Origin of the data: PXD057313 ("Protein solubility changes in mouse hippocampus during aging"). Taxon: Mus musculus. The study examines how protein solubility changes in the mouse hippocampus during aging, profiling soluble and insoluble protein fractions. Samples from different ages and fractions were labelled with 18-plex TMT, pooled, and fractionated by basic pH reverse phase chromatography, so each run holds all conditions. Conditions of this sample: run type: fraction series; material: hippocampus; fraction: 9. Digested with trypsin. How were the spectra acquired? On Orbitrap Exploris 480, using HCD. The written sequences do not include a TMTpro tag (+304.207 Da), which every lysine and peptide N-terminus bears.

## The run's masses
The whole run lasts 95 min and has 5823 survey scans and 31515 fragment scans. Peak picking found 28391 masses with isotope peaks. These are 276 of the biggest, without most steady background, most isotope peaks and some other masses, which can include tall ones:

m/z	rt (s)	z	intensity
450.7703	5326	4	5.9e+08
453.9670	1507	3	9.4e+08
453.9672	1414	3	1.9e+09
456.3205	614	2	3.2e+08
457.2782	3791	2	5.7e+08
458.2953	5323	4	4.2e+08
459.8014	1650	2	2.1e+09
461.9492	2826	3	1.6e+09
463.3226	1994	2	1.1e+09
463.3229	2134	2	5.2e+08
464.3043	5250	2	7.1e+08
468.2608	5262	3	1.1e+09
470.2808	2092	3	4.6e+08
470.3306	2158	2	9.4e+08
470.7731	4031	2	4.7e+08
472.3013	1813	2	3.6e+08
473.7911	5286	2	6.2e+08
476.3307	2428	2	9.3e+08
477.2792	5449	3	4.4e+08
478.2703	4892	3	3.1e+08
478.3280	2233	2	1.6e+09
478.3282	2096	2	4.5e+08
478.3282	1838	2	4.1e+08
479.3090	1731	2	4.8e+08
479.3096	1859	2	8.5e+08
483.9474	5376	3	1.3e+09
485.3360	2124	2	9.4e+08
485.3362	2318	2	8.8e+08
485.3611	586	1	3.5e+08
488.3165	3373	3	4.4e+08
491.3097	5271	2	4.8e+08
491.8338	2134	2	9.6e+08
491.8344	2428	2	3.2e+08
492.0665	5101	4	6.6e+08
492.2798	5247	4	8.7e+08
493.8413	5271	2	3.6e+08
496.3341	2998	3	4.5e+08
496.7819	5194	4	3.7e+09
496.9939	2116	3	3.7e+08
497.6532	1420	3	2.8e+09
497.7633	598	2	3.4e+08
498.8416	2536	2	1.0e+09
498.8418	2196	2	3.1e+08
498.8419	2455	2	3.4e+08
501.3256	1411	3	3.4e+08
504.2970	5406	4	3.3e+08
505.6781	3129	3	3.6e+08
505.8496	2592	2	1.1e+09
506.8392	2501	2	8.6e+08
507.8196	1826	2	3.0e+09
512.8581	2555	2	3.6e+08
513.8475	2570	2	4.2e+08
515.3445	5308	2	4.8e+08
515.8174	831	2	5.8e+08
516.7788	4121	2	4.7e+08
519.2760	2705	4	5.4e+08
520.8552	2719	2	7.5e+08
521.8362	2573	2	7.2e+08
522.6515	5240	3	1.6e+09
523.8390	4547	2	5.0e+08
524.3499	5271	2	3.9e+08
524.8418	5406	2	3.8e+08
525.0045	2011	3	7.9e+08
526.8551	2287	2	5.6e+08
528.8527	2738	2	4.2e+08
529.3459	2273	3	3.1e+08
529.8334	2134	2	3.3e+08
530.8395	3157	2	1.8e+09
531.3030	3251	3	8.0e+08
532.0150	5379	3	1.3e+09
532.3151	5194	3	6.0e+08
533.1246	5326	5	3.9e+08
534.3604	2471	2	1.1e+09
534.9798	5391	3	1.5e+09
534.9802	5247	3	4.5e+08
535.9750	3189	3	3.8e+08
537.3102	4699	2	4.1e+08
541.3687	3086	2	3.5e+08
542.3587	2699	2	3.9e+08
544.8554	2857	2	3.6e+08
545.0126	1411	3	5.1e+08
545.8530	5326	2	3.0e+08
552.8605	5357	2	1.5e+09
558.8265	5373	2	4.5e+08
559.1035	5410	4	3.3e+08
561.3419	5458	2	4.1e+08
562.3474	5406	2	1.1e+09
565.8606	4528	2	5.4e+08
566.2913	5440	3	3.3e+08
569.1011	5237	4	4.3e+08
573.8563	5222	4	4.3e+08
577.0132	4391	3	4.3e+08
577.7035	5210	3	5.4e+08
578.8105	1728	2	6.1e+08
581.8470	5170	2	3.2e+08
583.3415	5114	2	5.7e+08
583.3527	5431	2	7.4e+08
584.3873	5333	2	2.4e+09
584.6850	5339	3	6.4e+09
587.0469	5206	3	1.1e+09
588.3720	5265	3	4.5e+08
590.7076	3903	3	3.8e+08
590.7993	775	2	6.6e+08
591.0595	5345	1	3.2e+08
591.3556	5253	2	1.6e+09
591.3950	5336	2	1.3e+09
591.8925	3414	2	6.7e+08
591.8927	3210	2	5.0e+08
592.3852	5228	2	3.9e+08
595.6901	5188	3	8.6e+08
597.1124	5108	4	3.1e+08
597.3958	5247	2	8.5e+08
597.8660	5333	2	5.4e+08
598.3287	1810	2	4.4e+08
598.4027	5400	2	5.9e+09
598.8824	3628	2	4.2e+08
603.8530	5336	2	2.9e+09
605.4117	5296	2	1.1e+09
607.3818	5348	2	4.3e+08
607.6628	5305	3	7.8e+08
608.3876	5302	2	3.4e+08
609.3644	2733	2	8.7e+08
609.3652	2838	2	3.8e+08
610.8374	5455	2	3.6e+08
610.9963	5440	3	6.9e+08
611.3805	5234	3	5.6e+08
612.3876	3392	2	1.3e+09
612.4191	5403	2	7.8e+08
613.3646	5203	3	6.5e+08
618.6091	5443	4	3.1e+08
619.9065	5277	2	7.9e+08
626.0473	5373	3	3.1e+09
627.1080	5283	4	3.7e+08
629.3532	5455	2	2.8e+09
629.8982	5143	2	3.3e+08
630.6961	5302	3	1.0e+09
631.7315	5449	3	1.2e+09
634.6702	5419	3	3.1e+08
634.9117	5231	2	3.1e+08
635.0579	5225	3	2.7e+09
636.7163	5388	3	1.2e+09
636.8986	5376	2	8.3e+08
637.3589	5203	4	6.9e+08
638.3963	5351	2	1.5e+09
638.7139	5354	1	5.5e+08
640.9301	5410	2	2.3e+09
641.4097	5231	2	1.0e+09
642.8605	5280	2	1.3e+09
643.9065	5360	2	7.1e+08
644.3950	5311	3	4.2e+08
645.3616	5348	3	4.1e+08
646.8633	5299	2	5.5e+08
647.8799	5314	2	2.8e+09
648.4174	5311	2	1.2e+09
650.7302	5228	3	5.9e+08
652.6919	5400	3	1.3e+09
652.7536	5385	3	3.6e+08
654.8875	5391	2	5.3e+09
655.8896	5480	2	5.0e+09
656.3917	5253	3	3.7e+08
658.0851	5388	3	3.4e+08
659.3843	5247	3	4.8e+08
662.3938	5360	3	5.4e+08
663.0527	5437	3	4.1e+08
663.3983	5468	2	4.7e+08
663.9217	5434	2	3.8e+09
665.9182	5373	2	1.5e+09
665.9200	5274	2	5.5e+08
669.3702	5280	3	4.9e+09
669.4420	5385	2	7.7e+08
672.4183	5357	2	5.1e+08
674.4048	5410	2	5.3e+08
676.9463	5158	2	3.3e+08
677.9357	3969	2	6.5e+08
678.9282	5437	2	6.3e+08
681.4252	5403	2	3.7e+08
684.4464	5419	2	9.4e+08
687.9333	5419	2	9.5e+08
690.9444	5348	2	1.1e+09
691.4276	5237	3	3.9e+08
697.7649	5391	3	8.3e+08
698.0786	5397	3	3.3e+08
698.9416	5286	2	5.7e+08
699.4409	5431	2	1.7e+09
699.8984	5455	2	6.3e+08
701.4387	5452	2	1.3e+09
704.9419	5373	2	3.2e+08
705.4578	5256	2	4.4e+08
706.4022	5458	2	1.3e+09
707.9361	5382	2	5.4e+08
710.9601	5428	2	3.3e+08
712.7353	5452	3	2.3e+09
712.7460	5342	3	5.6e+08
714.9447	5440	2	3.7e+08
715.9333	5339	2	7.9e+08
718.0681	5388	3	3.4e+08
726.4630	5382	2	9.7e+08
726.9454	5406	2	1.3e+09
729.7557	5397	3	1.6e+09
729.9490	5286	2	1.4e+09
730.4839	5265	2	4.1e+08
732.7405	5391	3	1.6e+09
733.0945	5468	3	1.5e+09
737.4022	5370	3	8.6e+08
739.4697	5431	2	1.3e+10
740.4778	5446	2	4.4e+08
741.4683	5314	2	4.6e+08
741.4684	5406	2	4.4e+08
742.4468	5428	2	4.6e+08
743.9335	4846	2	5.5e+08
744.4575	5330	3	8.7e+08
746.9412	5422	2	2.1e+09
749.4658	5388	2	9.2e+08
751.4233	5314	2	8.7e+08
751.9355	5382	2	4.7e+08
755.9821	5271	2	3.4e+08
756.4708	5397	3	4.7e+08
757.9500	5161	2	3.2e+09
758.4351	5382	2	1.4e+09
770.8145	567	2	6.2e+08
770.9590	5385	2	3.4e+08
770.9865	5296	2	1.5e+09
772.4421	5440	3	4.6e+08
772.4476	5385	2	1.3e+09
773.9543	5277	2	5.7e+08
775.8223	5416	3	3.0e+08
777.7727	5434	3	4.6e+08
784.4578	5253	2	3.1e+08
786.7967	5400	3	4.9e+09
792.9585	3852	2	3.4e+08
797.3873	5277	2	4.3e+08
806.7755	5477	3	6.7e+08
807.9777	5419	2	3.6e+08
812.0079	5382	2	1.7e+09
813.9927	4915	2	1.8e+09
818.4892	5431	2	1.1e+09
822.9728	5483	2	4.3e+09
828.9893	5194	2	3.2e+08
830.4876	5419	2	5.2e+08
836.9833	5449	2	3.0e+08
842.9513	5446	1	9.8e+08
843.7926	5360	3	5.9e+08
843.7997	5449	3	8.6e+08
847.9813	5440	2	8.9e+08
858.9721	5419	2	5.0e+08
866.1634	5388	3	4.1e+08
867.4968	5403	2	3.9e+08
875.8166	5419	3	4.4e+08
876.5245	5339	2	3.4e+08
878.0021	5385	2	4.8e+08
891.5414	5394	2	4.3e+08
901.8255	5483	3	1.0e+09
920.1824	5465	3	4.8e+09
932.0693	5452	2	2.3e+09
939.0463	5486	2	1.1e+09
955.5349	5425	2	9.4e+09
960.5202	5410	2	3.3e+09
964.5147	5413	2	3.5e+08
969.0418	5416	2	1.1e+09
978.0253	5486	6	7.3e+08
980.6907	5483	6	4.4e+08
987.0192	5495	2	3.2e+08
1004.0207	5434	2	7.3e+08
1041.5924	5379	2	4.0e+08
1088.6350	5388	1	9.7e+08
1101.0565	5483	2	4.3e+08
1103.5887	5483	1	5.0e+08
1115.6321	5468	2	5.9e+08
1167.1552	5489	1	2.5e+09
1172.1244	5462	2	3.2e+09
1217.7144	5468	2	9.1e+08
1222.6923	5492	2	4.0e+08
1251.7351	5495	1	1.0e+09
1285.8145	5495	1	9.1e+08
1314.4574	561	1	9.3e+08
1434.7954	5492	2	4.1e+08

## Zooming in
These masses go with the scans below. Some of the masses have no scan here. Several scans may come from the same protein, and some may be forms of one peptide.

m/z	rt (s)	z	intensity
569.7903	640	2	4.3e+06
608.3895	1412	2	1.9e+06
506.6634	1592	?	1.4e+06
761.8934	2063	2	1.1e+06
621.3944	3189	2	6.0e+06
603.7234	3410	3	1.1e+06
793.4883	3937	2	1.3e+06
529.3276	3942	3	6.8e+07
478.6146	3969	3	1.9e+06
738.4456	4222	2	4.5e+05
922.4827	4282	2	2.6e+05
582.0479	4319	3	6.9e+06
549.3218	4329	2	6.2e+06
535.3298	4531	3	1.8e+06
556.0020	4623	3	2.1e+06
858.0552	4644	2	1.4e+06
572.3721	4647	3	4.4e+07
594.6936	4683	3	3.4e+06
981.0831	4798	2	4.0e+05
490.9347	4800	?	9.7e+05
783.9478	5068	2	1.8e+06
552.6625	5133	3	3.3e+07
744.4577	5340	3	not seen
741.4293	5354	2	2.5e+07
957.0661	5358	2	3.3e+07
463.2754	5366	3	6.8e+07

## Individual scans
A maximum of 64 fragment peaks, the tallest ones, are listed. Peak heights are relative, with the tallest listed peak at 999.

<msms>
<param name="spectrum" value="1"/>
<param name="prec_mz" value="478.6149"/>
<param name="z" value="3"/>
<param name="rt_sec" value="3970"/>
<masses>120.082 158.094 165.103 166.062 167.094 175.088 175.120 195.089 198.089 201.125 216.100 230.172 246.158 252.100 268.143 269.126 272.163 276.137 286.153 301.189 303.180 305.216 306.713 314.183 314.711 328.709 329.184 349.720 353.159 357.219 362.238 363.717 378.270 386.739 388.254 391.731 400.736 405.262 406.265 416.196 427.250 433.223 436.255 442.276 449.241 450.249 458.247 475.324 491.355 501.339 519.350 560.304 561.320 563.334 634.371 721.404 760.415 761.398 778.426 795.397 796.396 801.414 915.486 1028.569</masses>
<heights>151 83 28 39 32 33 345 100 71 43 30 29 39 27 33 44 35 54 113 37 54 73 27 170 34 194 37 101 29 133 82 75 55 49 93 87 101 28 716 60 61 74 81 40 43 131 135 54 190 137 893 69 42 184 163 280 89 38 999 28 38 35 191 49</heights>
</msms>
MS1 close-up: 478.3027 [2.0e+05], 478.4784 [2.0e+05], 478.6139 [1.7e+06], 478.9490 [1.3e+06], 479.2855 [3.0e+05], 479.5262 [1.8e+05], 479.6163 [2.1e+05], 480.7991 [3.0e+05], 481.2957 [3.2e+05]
Assignment: TLHGSALFQR [0.99]
Protein: Polyribonucleotide nucleotidyltransferase 1, mitochondrial (Pnpt1, Q8K1R3)
Ion assignments: 120.082 = immonium F, 158.094 = y1-NH3, 167.094 = internal HG-CO, 175.120 = y1, 195.089 = internal HG, 198.089 = internal GSA-H2O, 216.100 = internal GSA, 272.163 = internal SAL, 276.137 = internal FQ, 286.153 = y2-NH3, 303.180 = y2, 305.216 = intact tag, 328.709 = b3++, 329.184 = internal GSAL, 353.159 = internal HGSA, 357.219 = b4++, 378.270 = a1, 391.731 = b5-H2O++, 400.736 = b5++, 406.265 = b1, 427.250 = b6-H2O++, 433.223 = y3-NH3, 436.255 = b6++, 449.241 = y8-H2O++, 450.249 = y3, 458.247 = y8++, 491.355 = a2, 501.339 = b2-H2O, 519.350 = b2, 563.334 = y4, 634.371 = y5, 721.404 = y6, 760.415 = y7-H2O, 761.398 = y7-NH3, 778.426 = y7, 915.486 = y8, 1028.569 = y9

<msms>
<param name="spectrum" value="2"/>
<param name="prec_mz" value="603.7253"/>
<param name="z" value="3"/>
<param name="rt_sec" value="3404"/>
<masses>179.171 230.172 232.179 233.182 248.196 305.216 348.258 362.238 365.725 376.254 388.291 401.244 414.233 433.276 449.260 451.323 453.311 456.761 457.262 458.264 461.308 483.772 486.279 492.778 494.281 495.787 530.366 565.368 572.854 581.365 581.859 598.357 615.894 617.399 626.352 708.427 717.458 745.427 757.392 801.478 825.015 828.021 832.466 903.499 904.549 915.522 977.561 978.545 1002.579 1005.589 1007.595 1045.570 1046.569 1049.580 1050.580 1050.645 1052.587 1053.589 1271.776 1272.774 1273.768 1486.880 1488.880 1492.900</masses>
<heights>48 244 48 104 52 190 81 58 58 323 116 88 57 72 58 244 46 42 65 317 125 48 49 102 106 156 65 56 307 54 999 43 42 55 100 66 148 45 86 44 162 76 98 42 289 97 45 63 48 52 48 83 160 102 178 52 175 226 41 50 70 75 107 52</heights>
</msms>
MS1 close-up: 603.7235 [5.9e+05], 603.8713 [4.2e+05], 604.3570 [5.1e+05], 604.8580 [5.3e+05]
Assignment: APKPVEQK [0.95]
Protein: GRB2-associated and regulator of MAPK protein (Garem1, Q3UFT3)
Ion assignments: 305.216 = intact tag, 348.258 = a1, 376.254 = b1, 451.323 = y1, 453.311 = b3++, 615.894 = b6++, 708.427 = y3, 717.458 = y7++, 904.549 = y5

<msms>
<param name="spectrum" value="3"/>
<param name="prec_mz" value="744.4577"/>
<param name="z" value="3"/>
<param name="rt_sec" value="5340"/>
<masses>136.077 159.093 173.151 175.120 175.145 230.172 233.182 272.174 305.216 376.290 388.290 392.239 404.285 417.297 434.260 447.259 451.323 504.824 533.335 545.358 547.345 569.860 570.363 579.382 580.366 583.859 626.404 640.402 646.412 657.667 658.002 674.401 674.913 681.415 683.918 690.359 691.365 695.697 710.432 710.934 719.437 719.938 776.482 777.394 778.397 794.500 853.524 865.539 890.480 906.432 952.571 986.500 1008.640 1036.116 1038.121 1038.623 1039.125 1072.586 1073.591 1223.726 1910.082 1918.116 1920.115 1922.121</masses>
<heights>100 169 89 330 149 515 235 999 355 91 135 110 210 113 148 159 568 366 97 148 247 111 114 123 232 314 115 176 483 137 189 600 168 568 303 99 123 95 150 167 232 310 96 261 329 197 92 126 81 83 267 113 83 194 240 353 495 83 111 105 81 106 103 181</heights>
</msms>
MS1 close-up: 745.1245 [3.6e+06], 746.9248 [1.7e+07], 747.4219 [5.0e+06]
Assignment: VKGDGTISAITEK [0.99]
Protein: Sodium- and chloride-dependent GABA transporter 3 (Slc6a11, P31650)
Ion assignments: 305.216 = intact tag, 376.290 = a1, 404.285 = b1, 451.323 = y1, 504.824 = b4++, 533.335 = b5++, 580.366 = y2, 583.859 = b6++, 640.402 = b7++, 674.913 = b8-H2O++, 681.415 = y3, 683.918 = b8++, 710.432 = b9-H2O++, 710.934 = b9-H2O++ isotope, 719.437 = b9++, 719.938 = b9++ isotope, 776.482 = y4-H2O, 794.500 = y4, 865.539 = y5, 952.571 = y6, 1008.640 = b4, 1223.726 = y9

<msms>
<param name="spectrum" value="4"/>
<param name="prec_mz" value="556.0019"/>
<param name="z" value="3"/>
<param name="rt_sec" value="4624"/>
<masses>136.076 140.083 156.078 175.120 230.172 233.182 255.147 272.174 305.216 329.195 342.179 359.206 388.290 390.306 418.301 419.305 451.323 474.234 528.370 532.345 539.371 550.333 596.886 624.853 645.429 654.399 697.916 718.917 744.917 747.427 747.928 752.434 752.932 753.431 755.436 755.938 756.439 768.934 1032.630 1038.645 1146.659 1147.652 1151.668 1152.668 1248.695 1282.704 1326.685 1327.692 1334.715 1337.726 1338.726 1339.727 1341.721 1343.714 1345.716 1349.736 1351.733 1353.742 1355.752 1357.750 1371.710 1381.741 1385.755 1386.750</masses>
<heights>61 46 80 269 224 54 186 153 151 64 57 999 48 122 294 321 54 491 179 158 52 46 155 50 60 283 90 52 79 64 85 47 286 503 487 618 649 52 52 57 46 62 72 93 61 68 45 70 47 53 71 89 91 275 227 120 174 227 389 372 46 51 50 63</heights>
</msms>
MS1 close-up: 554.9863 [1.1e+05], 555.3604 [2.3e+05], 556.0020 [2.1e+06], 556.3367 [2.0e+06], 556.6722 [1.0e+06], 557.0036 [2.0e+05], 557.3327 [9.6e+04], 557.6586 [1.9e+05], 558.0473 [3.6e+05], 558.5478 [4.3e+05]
Assignment: INLKDDSPR [0.99]
Protein: Bridge-like lipid transfer protein family member 3B (Bltp3b, A2RSJ4)
Ion assignments: 175.120 = y1, 255.147 = y2-NH3, 272.174 = y2, 305.216 = intact tag, 342.179 = y3-NH3, 359.206 = y3, 390.306 = a1, 418.301 = b1, 474.234 = y4, 532.345 = b2, 539.371 = b4++, 596.886 = b5++, 624.853 = y8++, 645.429 = b3, 654.399 = b6++, 697.916 = b7++, 1248.695 = y8

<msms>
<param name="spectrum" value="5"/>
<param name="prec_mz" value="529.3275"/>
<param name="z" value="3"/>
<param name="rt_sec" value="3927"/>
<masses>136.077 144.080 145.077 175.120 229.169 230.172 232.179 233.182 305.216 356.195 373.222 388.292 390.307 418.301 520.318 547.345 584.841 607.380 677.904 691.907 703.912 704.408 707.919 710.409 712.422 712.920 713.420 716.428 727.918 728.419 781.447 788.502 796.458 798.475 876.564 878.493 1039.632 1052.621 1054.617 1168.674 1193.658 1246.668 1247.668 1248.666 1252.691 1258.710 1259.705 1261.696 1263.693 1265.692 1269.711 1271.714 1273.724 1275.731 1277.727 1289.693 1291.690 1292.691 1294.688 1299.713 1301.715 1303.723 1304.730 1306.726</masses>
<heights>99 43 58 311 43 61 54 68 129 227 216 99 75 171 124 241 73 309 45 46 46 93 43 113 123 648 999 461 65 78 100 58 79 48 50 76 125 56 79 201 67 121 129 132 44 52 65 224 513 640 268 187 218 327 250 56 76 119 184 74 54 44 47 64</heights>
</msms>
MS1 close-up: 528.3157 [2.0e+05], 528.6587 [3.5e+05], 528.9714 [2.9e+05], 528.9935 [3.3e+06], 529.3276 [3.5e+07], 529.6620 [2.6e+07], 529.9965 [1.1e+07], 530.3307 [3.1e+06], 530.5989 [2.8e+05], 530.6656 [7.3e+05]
Assignment: IEYAKPTR [0.99]
Protein: Heterogeneous nuclear ribonucleoprotein L (Hnrnpl, Q8R081)
Ion assignments: 136.077 = immonium Y, 175.120 = y1, 305.216 = intact tag, 356.195 = y3-NH3, 373.222 = y3, 390.307 = a1, 418.301 = b1, 520.318 = y6++, 547.345 = b2, 584.841 = y7++, 607.380 = b5++, 710.409 = b3, 781.447 = b4, 788.502 = y4-NH3, 796.458 = internal EYAK, 876.564 = y5, 1039.632 = y6, 1168.674 = y7

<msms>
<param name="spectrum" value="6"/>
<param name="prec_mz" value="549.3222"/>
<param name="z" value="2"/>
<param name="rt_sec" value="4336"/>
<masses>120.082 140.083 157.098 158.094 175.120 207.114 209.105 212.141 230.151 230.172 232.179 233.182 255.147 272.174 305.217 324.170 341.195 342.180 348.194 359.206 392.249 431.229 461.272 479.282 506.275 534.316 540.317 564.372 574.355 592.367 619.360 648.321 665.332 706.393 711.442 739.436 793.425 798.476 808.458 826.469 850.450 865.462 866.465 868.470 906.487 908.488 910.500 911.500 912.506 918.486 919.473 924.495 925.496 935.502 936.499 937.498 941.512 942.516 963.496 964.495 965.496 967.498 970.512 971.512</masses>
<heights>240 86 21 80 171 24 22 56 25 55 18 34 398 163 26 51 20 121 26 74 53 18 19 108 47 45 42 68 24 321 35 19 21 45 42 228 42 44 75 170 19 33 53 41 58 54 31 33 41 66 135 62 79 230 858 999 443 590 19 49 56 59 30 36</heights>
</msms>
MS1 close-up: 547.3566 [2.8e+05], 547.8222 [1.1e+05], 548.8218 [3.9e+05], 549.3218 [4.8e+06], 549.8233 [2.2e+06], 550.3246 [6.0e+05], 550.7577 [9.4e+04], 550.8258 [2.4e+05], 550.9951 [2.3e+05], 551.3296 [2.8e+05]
Assignment: SSLFSPR [0.99]
Protein: [F-actin]-monooxygenase MICAL3 (Mical3, Q8CJ19)
Ion assignments: 120.082 = immonium F, 158.094 = y1-NH3, 175.120 = y1, 255.147 = y2-NH3, 272.174 = y2, 305.217 = intact tag, 341.195 = y3-H2O, 342.180 = y3-NH3, 348.194 = internal SLF, 359.206 = y3, 392.249 = b1, 461.272 = b2-H2O, 479.282 = b2, 506.275 = y4, 540.317 = prec-H2O++, 564.372 = a3, 574.355 = b3-H2O, 592.367 = b3, 619.360 = y5, 706.393 = y6, 711.442 = a4, 739.436 = b4, 798.476 = a5, 808.458 = b5-H2O, 826.469 = b5

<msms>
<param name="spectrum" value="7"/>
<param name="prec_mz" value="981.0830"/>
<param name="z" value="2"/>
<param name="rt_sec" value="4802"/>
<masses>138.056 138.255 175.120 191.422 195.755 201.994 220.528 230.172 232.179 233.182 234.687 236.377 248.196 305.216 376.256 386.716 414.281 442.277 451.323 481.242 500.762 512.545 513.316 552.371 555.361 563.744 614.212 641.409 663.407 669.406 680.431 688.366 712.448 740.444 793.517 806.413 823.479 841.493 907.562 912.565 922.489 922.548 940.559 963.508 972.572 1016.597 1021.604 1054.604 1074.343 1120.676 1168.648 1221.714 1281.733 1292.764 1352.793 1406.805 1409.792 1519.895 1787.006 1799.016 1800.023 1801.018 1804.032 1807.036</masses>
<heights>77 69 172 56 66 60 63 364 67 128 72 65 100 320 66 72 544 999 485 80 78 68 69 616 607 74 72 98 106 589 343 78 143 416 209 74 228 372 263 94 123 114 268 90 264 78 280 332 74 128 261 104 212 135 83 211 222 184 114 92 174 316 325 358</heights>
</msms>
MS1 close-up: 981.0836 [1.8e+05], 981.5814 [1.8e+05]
Assignment: HLNATVNNLQTK [0.99]
Protein: Protein RUFY3 (Rufy3, Q9D394)
Ion assignments: 305.216 = intact tag, 414.281 = a1, 442.277 = b1, 451.323 = y1, 552.371 = y2, 555.361 = b2, 641.409 = a3, 663.407 = y3-NH3, 669.406 = b3, 680.431 = y3, 712.448 = a4, 740.444 = b4, 793.517 = y4, 823.479 = b5-H2O, 841.493 = b5, 907.562 = y5, 912.565 = a6, 922.548 = b6-H2O, 940.559 = b6, 972.572 = prec-NH3++, 1021.604 = y6, 1054.604 = b7, 1120.676 = y7, 1168.648 = b8, 1221.714 = y8, 1281.733 = b9, 1292.764 = y9, 1406.805 = y10, 1409.792 = b10, 1519.895 = y11

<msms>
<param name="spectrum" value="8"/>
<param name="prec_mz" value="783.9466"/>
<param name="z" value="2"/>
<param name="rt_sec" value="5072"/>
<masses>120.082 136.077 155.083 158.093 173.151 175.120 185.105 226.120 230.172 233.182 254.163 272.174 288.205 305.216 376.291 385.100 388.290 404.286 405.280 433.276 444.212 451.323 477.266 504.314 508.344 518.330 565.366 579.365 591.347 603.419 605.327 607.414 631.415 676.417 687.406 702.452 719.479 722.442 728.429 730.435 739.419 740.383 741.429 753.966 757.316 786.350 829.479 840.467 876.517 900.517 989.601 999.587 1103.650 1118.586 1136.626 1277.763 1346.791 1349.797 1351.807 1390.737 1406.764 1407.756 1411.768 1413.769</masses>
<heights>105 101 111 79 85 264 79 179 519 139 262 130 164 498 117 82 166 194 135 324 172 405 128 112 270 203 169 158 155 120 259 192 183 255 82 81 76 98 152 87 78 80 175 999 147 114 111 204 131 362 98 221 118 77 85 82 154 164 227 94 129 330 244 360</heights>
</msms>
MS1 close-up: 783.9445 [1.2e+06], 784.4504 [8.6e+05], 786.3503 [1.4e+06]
Assignment: QASFTYNK [0.90]
Protein: Sodium channel protein type 1 subunit alpha (Scn1a, A2APX8)
Ion assignments: 120.082 = immonium F, 136.077 = immonium Y, 305.216 = intact tag, 405.280 = a1, 433.276 = b1, 451.323 = y1, 504.314 = b2, 565.366 = y2, 591.347 = b3, 728.429 = y3, 829.479 = y4

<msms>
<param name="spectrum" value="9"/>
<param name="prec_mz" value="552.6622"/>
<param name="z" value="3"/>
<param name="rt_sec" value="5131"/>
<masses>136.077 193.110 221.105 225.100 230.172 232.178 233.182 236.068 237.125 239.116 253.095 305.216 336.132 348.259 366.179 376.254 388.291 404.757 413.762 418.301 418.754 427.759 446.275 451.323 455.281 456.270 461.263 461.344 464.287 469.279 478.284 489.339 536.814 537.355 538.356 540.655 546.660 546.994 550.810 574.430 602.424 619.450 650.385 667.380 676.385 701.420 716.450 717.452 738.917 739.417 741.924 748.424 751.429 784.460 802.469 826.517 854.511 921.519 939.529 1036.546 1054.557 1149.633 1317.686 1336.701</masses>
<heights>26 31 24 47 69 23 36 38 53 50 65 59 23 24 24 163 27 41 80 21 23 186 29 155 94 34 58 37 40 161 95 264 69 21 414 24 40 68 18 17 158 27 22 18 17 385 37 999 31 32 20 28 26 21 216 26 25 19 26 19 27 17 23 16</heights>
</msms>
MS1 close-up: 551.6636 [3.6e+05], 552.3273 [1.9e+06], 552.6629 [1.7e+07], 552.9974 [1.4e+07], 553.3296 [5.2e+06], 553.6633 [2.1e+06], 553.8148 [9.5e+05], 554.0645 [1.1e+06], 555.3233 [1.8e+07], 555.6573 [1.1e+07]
Assignment: AILDHTYSK [0.99]
Protein: Actin-like protein 6B (Actl6b, Q99MR0)
Ion assignments: 136.077 = immonium Y, 221.105 = internal HT-H2O, 225.100 = internal DH-CO, 239.116 = internal HT, 253.095 = internal DH, 305.216 = intact tag, 348.259 = a1, 366.179 = internal LDH, 376.254 = b1, 418.754 = b5-H2O++, 427.759 = b5++, 451.323 = y1, 461.263 = y5-H2O++, 461.344 = a2, 469.279 = b6-H2O++, 478.284 = b6++, 489.339 = b2, 538.356 = y2, 546.660 = prec-H2O+++, 546.994 = prec-H2O+++ isotope, 550.810 = b7-H2O++, 574.430 = a3, 602.424 = b3, 701.420 = y3, 717.452 = b4, 784.460 = y4-H2O, 802.469 = y4, 826.517 = a5, 854.511 = b5, 921.519 = y5-H2O, 939.529 = y5, 1036.546 = y6-H2O, 1054.557 = y6, 1149.633 = y7-H2O

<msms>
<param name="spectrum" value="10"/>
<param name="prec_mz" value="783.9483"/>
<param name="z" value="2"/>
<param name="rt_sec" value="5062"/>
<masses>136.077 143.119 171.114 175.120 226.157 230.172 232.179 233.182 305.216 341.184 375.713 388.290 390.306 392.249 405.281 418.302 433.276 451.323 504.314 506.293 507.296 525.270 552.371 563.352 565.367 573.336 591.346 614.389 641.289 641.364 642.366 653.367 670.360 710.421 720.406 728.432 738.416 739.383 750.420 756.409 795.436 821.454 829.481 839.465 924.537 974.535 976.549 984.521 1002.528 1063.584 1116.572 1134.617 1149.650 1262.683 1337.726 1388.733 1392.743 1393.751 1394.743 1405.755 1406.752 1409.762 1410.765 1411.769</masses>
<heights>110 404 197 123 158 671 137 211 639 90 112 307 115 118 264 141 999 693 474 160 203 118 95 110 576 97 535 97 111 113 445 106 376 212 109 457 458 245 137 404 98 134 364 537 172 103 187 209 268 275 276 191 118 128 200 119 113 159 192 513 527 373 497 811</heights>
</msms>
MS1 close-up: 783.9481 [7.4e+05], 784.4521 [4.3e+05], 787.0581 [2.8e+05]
The same precursor as scan 8 and at about the same time. The peaks in common include that scan's b1, b2, b3, y1, y2, y3 and y4.
Assignment: QASFTYNK [0.99]
Protein: Sodium channel protein type 1 subunit alpha (Scn1a, A2APX8)
Ion assignments: 136.077 = immonium Y, 305.216 = intact tag, 405.281 = a1, 433.276 = b1, 451.323 = y1, 504.314 = b2, 563.352 = a3, 565.367 = y2, 573.336 = b3-H2O, 591.346 = b3, 710.421 = y3-H2O, 720.406 = b4-H2O, 728.432 = y3, 738.416 = b4, 821.454 = b5-H2O, 829.481 = y4, 839.465 = b5, 974.535 = a6, 976.549 = y5, 984.521 = b6-H2O, 1002.528 = b6, 1063.584 = y6, 1116.572 = b7, 1134.617 = y7

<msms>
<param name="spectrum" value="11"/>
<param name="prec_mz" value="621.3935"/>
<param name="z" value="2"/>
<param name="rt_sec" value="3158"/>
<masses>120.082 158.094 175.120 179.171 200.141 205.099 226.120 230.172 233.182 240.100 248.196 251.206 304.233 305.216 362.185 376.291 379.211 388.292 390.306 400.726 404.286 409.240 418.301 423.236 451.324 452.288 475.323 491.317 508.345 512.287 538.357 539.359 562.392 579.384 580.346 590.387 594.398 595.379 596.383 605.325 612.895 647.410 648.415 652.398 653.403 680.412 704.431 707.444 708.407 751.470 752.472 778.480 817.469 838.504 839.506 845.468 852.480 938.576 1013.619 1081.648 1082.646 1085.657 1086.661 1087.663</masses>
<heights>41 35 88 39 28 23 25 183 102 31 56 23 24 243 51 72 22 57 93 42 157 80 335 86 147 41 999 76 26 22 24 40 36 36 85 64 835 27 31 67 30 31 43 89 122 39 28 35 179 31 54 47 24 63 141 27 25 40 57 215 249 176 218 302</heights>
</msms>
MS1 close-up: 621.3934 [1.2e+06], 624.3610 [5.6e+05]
Assignment: VSVGGSK [0.90]
Protein: CLIP-associating protein 2 (Clasp2, Q8BRT1)
Ion assignments: 305.216 = intact tag, 376.291 = a1, 404.286 = b1, 451.324 = y1, 491.317 = b2, 538.357 = y2, 562.392 = a3, 590.387 = b3, 595.379 = y3, 647.410 = b4, 652.398 = y4, 704.431 = b5, 751.470 = y5, 838.504 = y6

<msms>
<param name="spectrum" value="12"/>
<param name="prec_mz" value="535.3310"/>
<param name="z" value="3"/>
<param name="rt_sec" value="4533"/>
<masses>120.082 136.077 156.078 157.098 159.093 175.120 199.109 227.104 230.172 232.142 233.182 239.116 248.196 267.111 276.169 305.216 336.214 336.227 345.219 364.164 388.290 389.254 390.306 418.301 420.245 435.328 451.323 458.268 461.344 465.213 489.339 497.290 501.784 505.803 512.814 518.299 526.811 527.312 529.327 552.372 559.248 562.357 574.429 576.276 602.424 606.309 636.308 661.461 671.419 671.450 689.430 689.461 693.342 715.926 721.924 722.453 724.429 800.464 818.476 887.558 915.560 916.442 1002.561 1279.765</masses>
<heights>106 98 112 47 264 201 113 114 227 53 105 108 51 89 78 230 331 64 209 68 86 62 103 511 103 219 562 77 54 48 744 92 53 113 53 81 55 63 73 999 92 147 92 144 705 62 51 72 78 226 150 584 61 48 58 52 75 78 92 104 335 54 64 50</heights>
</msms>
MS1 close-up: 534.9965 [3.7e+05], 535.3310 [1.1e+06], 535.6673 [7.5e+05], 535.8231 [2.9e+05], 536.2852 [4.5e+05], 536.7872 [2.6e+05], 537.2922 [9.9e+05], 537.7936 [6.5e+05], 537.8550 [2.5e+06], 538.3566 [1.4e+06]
Assignment: LALSPEHTK [0.99]
Protein: Neutrophil cytosol factor 2 (Ncf2, O70145)
Ion assignments: 199.109 = internal PE-CO, 227.104 = internal PE, 239.116 = internal HT, 267.111 = internal EH, 305.216 = intact tag, 336.214 = y3-H2O++, 345.219 = y3++, 364.164 = internal PEH, 390.306 = a1, 418.301 = b1, 451.323 = y1, 458.268 = y5++, 461.344 = a2, 465.213 = internal PEHT, 489.339 = b2, 501.784 = y6++, 526.811 = b7++, 527.312 = b7++ isotope, 529.327 = prec-H2O+++, 552.372 = y2, 574.429 = a3, 602.424 = b3, 661.461 = a4, 671.419 = y3-H2O, 671.450 = b4-H2O, 689.430 = y3, 689.461 = b4, 800.464 = y4-H2O, 818.476 = y4, 887.558 = a6, 915.560 = b6, 1002.561 = y6

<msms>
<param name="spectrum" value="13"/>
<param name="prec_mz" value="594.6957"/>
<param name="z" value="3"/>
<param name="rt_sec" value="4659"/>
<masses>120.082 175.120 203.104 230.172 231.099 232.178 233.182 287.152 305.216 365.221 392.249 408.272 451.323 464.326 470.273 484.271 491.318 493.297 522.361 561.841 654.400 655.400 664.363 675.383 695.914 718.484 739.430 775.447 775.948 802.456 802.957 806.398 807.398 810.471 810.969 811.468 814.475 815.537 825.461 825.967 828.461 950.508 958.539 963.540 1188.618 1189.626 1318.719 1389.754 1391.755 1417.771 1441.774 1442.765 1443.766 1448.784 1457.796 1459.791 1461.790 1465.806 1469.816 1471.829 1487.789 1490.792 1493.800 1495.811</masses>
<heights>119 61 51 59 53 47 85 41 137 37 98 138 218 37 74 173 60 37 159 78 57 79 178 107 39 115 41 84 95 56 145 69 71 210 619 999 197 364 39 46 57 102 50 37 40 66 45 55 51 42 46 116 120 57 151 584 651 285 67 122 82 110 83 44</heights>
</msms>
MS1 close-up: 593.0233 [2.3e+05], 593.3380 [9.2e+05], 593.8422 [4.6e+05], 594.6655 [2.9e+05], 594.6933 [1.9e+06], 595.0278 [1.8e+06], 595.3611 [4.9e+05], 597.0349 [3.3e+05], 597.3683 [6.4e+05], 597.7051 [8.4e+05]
Assignment: STGNFRPPVAK [0.99]
Protein: Inactive tyrosine-protein kinase PEAK1 (Peak1, Q69Z38)
Ion assignments: 120.082 = immonium F, 305.216 = intact tag, 365.221 = internal PPVA, 392.249 = b1, 408.272 = y5++, 451.323 = y1, 484.271 = b6++, 493.297 = b2, 522.361 = y2, 664.363 = b4, 695.914 = y10++, 718.484 = y4, 815.537 = y5, 950.508 = b6-NH3

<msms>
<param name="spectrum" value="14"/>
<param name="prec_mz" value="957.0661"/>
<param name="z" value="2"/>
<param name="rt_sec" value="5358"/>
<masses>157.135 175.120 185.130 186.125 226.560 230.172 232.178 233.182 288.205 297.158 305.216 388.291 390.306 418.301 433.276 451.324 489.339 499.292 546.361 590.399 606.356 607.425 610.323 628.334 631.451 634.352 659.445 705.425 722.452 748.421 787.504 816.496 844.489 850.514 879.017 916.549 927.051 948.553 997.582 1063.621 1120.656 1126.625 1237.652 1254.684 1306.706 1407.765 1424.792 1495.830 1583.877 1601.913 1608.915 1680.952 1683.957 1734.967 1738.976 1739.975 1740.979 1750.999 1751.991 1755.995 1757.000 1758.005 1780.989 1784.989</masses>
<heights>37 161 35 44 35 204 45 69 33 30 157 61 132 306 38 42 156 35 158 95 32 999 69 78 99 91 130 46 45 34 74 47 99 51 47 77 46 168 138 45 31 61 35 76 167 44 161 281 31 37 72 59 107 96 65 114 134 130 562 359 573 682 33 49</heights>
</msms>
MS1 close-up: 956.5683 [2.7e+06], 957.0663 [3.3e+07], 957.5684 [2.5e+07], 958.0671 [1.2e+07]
Assignment: LAGIQEFQDKR [0.99]
Protein: Synaptojanin-1 (Synj1, Q8CHC4)
Ion assignments: 175.120 = y1, 305.216 = intact tag, 390.306 = a1, 418.301 = b1, 489.339 = b2, 499.292 = y5++, 546.361 = b3, 590.399 = y2-NH3, 607.425 = y2, 631.451 = a4, 659.445 = b4, 705.425 = y3-NH3, 722.452 = y3, 748.421 = y10++, 787.504 = b5, 850.514 = y4, 916.549 = b6, 948.553 = prec-NH3++, 997.582 = y5, 1063.621 = b7, 1126.625 = y6, 1237.652 = y7-NH3, 1254.684 = y7, 1306.706 = b9, 1407.765 = y9-NH3, 1424.792 = y9, 1495.830 = y10

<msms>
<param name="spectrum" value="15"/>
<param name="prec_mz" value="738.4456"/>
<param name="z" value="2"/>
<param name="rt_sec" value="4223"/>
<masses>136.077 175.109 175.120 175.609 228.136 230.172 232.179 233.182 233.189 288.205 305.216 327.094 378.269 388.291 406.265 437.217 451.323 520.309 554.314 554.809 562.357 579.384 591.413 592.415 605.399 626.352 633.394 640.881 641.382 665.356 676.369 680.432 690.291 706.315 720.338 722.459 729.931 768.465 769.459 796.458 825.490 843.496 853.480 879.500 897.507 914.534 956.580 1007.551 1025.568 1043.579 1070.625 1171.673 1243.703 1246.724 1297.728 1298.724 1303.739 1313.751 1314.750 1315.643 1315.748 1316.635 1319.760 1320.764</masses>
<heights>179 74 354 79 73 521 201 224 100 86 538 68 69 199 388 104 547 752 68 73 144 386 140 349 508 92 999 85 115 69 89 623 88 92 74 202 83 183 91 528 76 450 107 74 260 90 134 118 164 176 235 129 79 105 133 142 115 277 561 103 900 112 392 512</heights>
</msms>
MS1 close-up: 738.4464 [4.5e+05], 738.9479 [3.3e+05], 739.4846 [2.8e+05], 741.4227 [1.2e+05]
Assignment: TNIYTQK [0.99]
Protein: STING ER exit protein (Steep1, Q8VDP2)
Ion assignments: 136.077 = immonium Y, 228.136 = internal NI, 305.216 = intact tag, 378.269 = a1, 406.265 = b1, 451.323 = y1, 520.309 = b2, 562.357 = y2-NH3, 579.384 = y2, 605.399 = a3, 633.394 = b3, 680.432 = y3, 729.931 = prec-NH3++, 768.465 = a4, 796.458 = b4, 825.490 = y4-H2O, 843.496 = y4, 879.500 = b5-H2O, 897.507 = b5, 956.580 = y5, 1007.551 = b6-H2O, 1025.568 = b6, 1070.625 = y6

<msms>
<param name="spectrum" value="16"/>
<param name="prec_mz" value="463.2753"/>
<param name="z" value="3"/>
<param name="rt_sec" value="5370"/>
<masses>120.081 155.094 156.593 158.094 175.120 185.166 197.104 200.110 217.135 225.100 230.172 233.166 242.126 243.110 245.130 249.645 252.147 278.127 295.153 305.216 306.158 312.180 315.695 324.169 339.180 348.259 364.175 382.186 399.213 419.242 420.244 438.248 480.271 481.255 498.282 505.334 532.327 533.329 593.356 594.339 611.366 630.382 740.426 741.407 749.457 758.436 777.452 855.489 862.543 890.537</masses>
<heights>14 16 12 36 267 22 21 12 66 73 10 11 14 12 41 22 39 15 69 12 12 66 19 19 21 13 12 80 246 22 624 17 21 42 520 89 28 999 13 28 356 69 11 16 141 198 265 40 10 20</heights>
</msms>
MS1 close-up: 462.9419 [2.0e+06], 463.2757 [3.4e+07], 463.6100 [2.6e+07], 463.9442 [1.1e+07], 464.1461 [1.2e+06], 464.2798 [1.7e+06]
Assignment: DLPFIVSHR [0.99]
Protein: Tripeptidyl-peptidase 2 (Tpp2, Q64514)
Ion assignments: 120.081 = immonium F, 156.593 = y2++, 158.094 = y1-NH3, 175.120 = y1, 197.104 = internal SH-CO, 200.110 = y3++, 217.135 = internal PF-CO, 225.100 = internal SH, 245.130 = internal PF, 249.645 = y4++, 295.153 = y2-NH3, 305.216 = intact tag, 306.158 = internal VSH-H2O, 312.180 = y2, 324.169 = internal VSH, 382.186 = y3-NH3, 399.213 = y3, 419.242 = y7-H2O++, 420.244 = b1, 480.271 = y4-H2O, 481.255 = y4-NH3, 498.282 = y4, 505.334 = a2, 533.329 = b2, 593.356 = y5-H2O, 594.339 = y5-NH3, 611.366 = y5, 630.382 = b3, 740.426 = y6-H2O, 741.407 = y6-NH3, 749.457 = a4, 758.436 = y6, 777.452 = b4, 855.489 = y7, 862.543 = a5, 890.537 = b5

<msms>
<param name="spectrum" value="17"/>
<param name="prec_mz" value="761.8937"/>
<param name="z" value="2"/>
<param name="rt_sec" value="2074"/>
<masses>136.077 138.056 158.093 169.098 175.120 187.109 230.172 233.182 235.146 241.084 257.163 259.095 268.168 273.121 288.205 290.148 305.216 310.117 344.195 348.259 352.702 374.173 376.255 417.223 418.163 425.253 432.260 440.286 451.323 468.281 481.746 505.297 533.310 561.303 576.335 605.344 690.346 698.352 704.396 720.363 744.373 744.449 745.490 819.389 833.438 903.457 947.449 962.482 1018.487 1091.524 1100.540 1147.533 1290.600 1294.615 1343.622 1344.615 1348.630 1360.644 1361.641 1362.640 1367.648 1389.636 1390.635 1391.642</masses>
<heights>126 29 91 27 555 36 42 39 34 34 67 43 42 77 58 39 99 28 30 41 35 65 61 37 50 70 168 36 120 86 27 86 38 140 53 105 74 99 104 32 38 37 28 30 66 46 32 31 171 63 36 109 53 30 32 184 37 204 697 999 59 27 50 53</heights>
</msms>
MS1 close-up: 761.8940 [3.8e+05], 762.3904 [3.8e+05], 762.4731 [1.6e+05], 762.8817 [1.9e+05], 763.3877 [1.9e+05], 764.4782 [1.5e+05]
Assignment: AEAQEEEASVR [0.99]
Protein: WD repeat-containing protein 46 (Wdr46, Q9Z0H1)
Ion assignments: 158.093 = y1-NH3, 175.120 = y1, 257.163 = y2-NH3, 305.216 = intact tag, 344.195 = y3-NH3, 348.259 = a1, 376.255 = b1, 432.260 = y4, 505.297 = b2, 561.303 = y5, 576.335 = b3, 690.346 = y6, 704.396 = b4, 819.389 = y7, 833.438 = b5, 947.449 = y8, 962.482 = b6, 1018.487 = y9, 1091.524 = b7, 1147.533 = y10

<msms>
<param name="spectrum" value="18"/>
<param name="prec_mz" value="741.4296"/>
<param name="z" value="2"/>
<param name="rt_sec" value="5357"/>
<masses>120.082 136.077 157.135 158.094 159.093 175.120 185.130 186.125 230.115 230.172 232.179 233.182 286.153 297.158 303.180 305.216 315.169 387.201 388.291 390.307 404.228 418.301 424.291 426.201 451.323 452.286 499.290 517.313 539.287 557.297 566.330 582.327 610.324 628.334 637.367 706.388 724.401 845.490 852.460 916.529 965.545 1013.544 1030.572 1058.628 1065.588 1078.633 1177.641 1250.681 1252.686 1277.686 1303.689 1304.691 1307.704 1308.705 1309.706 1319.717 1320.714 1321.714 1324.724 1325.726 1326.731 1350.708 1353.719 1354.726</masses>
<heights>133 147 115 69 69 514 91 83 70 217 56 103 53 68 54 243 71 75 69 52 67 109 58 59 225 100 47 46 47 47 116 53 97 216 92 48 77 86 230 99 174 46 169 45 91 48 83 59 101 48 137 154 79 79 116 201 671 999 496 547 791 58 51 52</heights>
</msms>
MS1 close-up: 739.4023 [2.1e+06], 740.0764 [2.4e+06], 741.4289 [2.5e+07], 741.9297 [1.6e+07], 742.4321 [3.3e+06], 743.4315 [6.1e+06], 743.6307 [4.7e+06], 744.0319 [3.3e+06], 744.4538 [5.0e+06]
Assignment: FNASQLITQR [0.99]
Protein: Prohibitin-2 (Phb2, O35129)
Ion assignments: 120.082 = immonium F, 158.094 = y1-NH3, 175.120 = y1, 286.153 = y2-NH3, 303.180 = y2, 305.216 = intact tag, 387.201 = y3-NH3, 404.228 = y3, 424.291 = a1, 452.286 = b1, 517.313 = y4, 566.330 = b2, 637.367 = b3, 706.388 = b4-H2O, 724.401 = b4, 845.490 = y7, 852.460 = b5, 916.529 = y8, 965.545 = b6, 1013.544 = y9-NH3, 1030.572 = y9, 1078.633 = b7

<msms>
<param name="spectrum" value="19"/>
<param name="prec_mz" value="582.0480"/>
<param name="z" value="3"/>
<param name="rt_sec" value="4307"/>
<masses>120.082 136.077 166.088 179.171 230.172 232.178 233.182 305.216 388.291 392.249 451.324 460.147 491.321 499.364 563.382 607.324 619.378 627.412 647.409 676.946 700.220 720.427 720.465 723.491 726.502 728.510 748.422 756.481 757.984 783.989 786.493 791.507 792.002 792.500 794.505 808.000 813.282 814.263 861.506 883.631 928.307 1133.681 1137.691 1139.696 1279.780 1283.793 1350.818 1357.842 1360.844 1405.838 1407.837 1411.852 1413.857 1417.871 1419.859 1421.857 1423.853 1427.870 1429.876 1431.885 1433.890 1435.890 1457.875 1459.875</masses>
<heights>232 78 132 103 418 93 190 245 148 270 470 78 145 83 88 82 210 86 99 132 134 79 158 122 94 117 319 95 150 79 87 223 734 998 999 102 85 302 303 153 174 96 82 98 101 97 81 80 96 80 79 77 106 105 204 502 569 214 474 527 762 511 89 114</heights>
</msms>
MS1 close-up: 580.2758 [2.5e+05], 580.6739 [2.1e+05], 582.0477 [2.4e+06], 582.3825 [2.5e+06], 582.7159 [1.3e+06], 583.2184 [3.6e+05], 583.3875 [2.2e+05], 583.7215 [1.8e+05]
Assignment: SVQEIKK [0.99]
Protein: ADP-ribosylation factor-like protein 15 (Arl15, Q8BGR6)
Ion assignments: 305.216 = intact tag, 392.249 = b1, 451.324 = y1, 491.321 = b2, 563.382 = y4++, 619.378 = b3, 627.412 = y5++, 647.409 = b6++, 676.946 = y6++, 720.427 = a4, 748.422 = b4, 861.506 = b5, 883.631 = y2

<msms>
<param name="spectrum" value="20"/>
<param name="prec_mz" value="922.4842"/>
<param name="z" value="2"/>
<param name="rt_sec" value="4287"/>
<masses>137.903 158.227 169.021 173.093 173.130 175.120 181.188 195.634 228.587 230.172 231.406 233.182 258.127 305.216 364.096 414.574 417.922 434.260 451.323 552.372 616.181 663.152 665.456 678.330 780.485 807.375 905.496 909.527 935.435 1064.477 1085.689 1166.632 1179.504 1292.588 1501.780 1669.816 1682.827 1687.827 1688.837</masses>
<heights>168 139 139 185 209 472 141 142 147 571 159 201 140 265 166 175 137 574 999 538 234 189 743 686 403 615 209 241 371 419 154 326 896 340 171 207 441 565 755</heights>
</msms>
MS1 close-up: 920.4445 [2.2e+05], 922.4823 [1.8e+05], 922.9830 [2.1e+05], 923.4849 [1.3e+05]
Assignment: EEDEQEDLTK [0.99]
Protein: SWI/SNF complex subunit SMARCC1 (Smarcc1, P97496)
Ion assignments: 305.216 = intact tag, 434.260 = b1, 451.323 = y1, 552.372 = y2, 665.456 = y3, 678.330 = b3, 780.485 = y4, 807.375 = b4, 909.527 = y5, 935.435 = b5, 1064.477 = b6, 1166.632 = y7, 1179.504 = b7, 1292.588 = b8

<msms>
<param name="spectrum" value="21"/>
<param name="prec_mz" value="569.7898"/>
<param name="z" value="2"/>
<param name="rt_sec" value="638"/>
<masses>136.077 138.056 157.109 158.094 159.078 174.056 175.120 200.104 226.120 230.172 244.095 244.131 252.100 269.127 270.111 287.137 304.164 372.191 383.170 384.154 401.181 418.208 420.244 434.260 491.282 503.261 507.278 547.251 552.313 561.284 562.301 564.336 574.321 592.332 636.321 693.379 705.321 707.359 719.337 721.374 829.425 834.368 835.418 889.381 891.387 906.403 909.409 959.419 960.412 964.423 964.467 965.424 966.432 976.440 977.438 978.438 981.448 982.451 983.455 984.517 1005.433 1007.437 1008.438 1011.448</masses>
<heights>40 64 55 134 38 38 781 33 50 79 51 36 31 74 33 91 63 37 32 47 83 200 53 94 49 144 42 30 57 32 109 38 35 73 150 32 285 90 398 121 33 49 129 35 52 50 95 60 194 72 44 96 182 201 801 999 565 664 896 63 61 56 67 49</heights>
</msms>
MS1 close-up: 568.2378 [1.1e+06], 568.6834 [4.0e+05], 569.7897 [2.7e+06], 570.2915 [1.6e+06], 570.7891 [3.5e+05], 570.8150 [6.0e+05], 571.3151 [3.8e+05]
Assignment: EGTENER [0.99]
Protein: Stromal interaction molecule 1 (Stim1, P70302) (or a close relative)
Ion assignments: 157.109 = y1-H2O, 158.094 = y1-NH3, 175.120 = y1, 287.137 = y2-NH3, 304.164 = y2, 401.181 = y3-NH3, 418.208 = y3, 434.260 = b1, 491.282 = b2, 547.251 = y4, 564.336 = a3, 574.321 = b3-H2O, 592.332 = b3, 693.379 = a4, 705.321 = y6, 721.374 = b4, 835.418 = b5, 964.467 = b6

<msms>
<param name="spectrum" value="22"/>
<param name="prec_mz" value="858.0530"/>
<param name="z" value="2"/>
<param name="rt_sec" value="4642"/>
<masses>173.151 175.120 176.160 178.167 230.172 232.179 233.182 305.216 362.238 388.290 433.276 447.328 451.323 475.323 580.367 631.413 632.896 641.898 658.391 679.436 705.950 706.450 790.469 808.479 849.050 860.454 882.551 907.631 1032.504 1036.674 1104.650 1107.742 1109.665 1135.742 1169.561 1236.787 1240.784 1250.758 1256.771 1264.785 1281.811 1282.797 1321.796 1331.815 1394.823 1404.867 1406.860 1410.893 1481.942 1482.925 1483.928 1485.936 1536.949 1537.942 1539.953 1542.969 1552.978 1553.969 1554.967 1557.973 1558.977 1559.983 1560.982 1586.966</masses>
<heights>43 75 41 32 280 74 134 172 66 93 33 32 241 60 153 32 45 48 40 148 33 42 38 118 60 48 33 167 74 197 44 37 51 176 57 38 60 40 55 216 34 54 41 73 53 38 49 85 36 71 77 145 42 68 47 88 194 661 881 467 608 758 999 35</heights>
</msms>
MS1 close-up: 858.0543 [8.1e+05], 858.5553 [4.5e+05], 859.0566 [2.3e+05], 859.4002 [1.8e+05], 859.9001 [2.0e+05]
Assignment: GLKEVEK [0.99]
Protein: Creatine kinase U-type, mitochondrial (Ckmt1, P30275)
Ion assignments: 305.216 = intact tag, 362.238 = b1, 447.328 = a2, 451.323 = y1, 475.323 = b2, 580.367 = y2, 632.896 = b6++, 679.436 = y3, 790.469 = y4-H2O, 808.479 = y4, 849.050 = prec-H2O++, 907.631 = b3, 1036.674 = b4, 1107.742 = a5, 1135.742 = b5, 1236.787 = a6, 1240.784 = y5, 1264.785 = b6

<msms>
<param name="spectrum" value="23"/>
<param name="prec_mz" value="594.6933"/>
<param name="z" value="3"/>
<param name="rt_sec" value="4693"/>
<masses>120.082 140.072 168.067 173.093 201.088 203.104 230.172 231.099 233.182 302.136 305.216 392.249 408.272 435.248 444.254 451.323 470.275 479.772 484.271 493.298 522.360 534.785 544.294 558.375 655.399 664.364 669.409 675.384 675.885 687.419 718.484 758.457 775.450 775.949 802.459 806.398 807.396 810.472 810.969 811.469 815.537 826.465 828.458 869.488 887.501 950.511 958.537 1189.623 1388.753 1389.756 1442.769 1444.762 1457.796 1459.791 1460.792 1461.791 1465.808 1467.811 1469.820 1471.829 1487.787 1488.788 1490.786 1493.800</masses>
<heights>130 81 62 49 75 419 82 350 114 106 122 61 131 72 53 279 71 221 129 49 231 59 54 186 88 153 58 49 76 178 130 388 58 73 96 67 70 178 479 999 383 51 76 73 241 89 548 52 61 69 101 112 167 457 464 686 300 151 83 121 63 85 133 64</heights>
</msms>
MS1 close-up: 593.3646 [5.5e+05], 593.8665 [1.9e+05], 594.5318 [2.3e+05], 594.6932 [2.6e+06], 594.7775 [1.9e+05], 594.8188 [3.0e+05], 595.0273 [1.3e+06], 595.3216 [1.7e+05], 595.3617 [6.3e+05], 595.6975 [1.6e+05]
The same precursor as scan 13. Recurring here: that scan's b2, b4, b6++, y1, y2, y4, y5 and y5++.
Assignment: STGNFRPPVAK [0.99]
Protein: Inactive tyrosine-protein kinase PEAK1 (Peak1, Q69Z38)
Ion assignments: 120.082 = immonium F, 305.216 = intact tag, 392.249 = b1, 408.272 = y5++, 451.323 = y1, 484.271 = b6++, 493.298 = b2, 522.360 = y2, 664.364 = b4, 718.484 = y4, 815.537 = y5, 950.511 = b6-NH3

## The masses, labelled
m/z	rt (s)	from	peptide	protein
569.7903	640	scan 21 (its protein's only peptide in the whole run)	EGTENER	Stim1 (or a close relative) (rests on one peptide)
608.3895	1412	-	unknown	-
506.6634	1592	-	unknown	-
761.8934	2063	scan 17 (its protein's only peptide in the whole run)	AEAQEEEASVR	Wdr46 (rests on one peptide)
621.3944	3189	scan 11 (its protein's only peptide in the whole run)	VSVGGSK	Clasp2 (rests on one peptide)
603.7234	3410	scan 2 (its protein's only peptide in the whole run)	APKPVEQK	Garem1 (rests on one peptide)
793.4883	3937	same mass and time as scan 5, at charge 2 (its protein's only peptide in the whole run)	IEYAKPTR	Hnrnpl (rests on one peptide)
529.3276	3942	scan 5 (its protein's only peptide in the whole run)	IEYAKPTR	Hnrnpl (rests on one peptide)
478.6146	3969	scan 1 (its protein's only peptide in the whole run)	TLHGSALFQR	Pnpt1 (rests on one peptide)
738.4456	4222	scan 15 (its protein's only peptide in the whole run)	TNIYTQK	Steep1 (rests on one peptide)
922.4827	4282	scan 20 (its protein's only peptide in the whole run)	EEDEQEDLTK	Smarcc1 (rests on one peptide)
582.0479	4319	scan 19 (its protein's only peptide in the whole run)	SVQEIKK	Arl15 (rests on one peptide)
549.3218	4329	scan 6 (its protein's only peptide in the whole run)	SSLFSPR	Mical3 (rests on one peptide)
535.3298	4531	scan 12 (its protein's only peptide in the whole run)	LALSPEHTK	Ncf2 (rests on one peptide)
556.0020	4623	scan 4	INLKDDSPR	Bltp3b
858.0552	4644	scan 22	GLKEVEK	Ckmt1
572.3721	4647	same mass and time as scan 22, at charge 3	GLKEVEK	Ckmt1
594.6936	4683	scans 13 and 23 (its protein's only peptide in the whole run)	STGNFRPPVAK	Peak1 (rests on one peptide)
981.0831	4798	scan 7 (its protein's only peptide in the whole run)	HLNATVNNLQTK	Rufy3 (rests on one peptide)
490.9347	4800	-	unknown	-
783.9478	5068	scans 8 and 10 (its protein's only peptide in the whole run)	QASFTYNK	Scn1a (rests on one peptide)
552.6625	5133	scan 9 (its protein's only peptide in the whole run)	AILDHTYSK	Actl6b (rests on one peptide)
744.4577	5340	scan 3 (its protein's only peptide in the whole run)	VKGDGTISAITEK	Slc6a11 (rests on one peptide)
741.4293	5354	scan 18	FNASQLITQR	Phb2
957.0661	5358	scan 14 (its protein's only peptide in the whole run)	LAGIQEFQDKR	Synj1 (rests on one peptide)
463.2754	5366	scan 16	DLPFIVSHR	Tpp2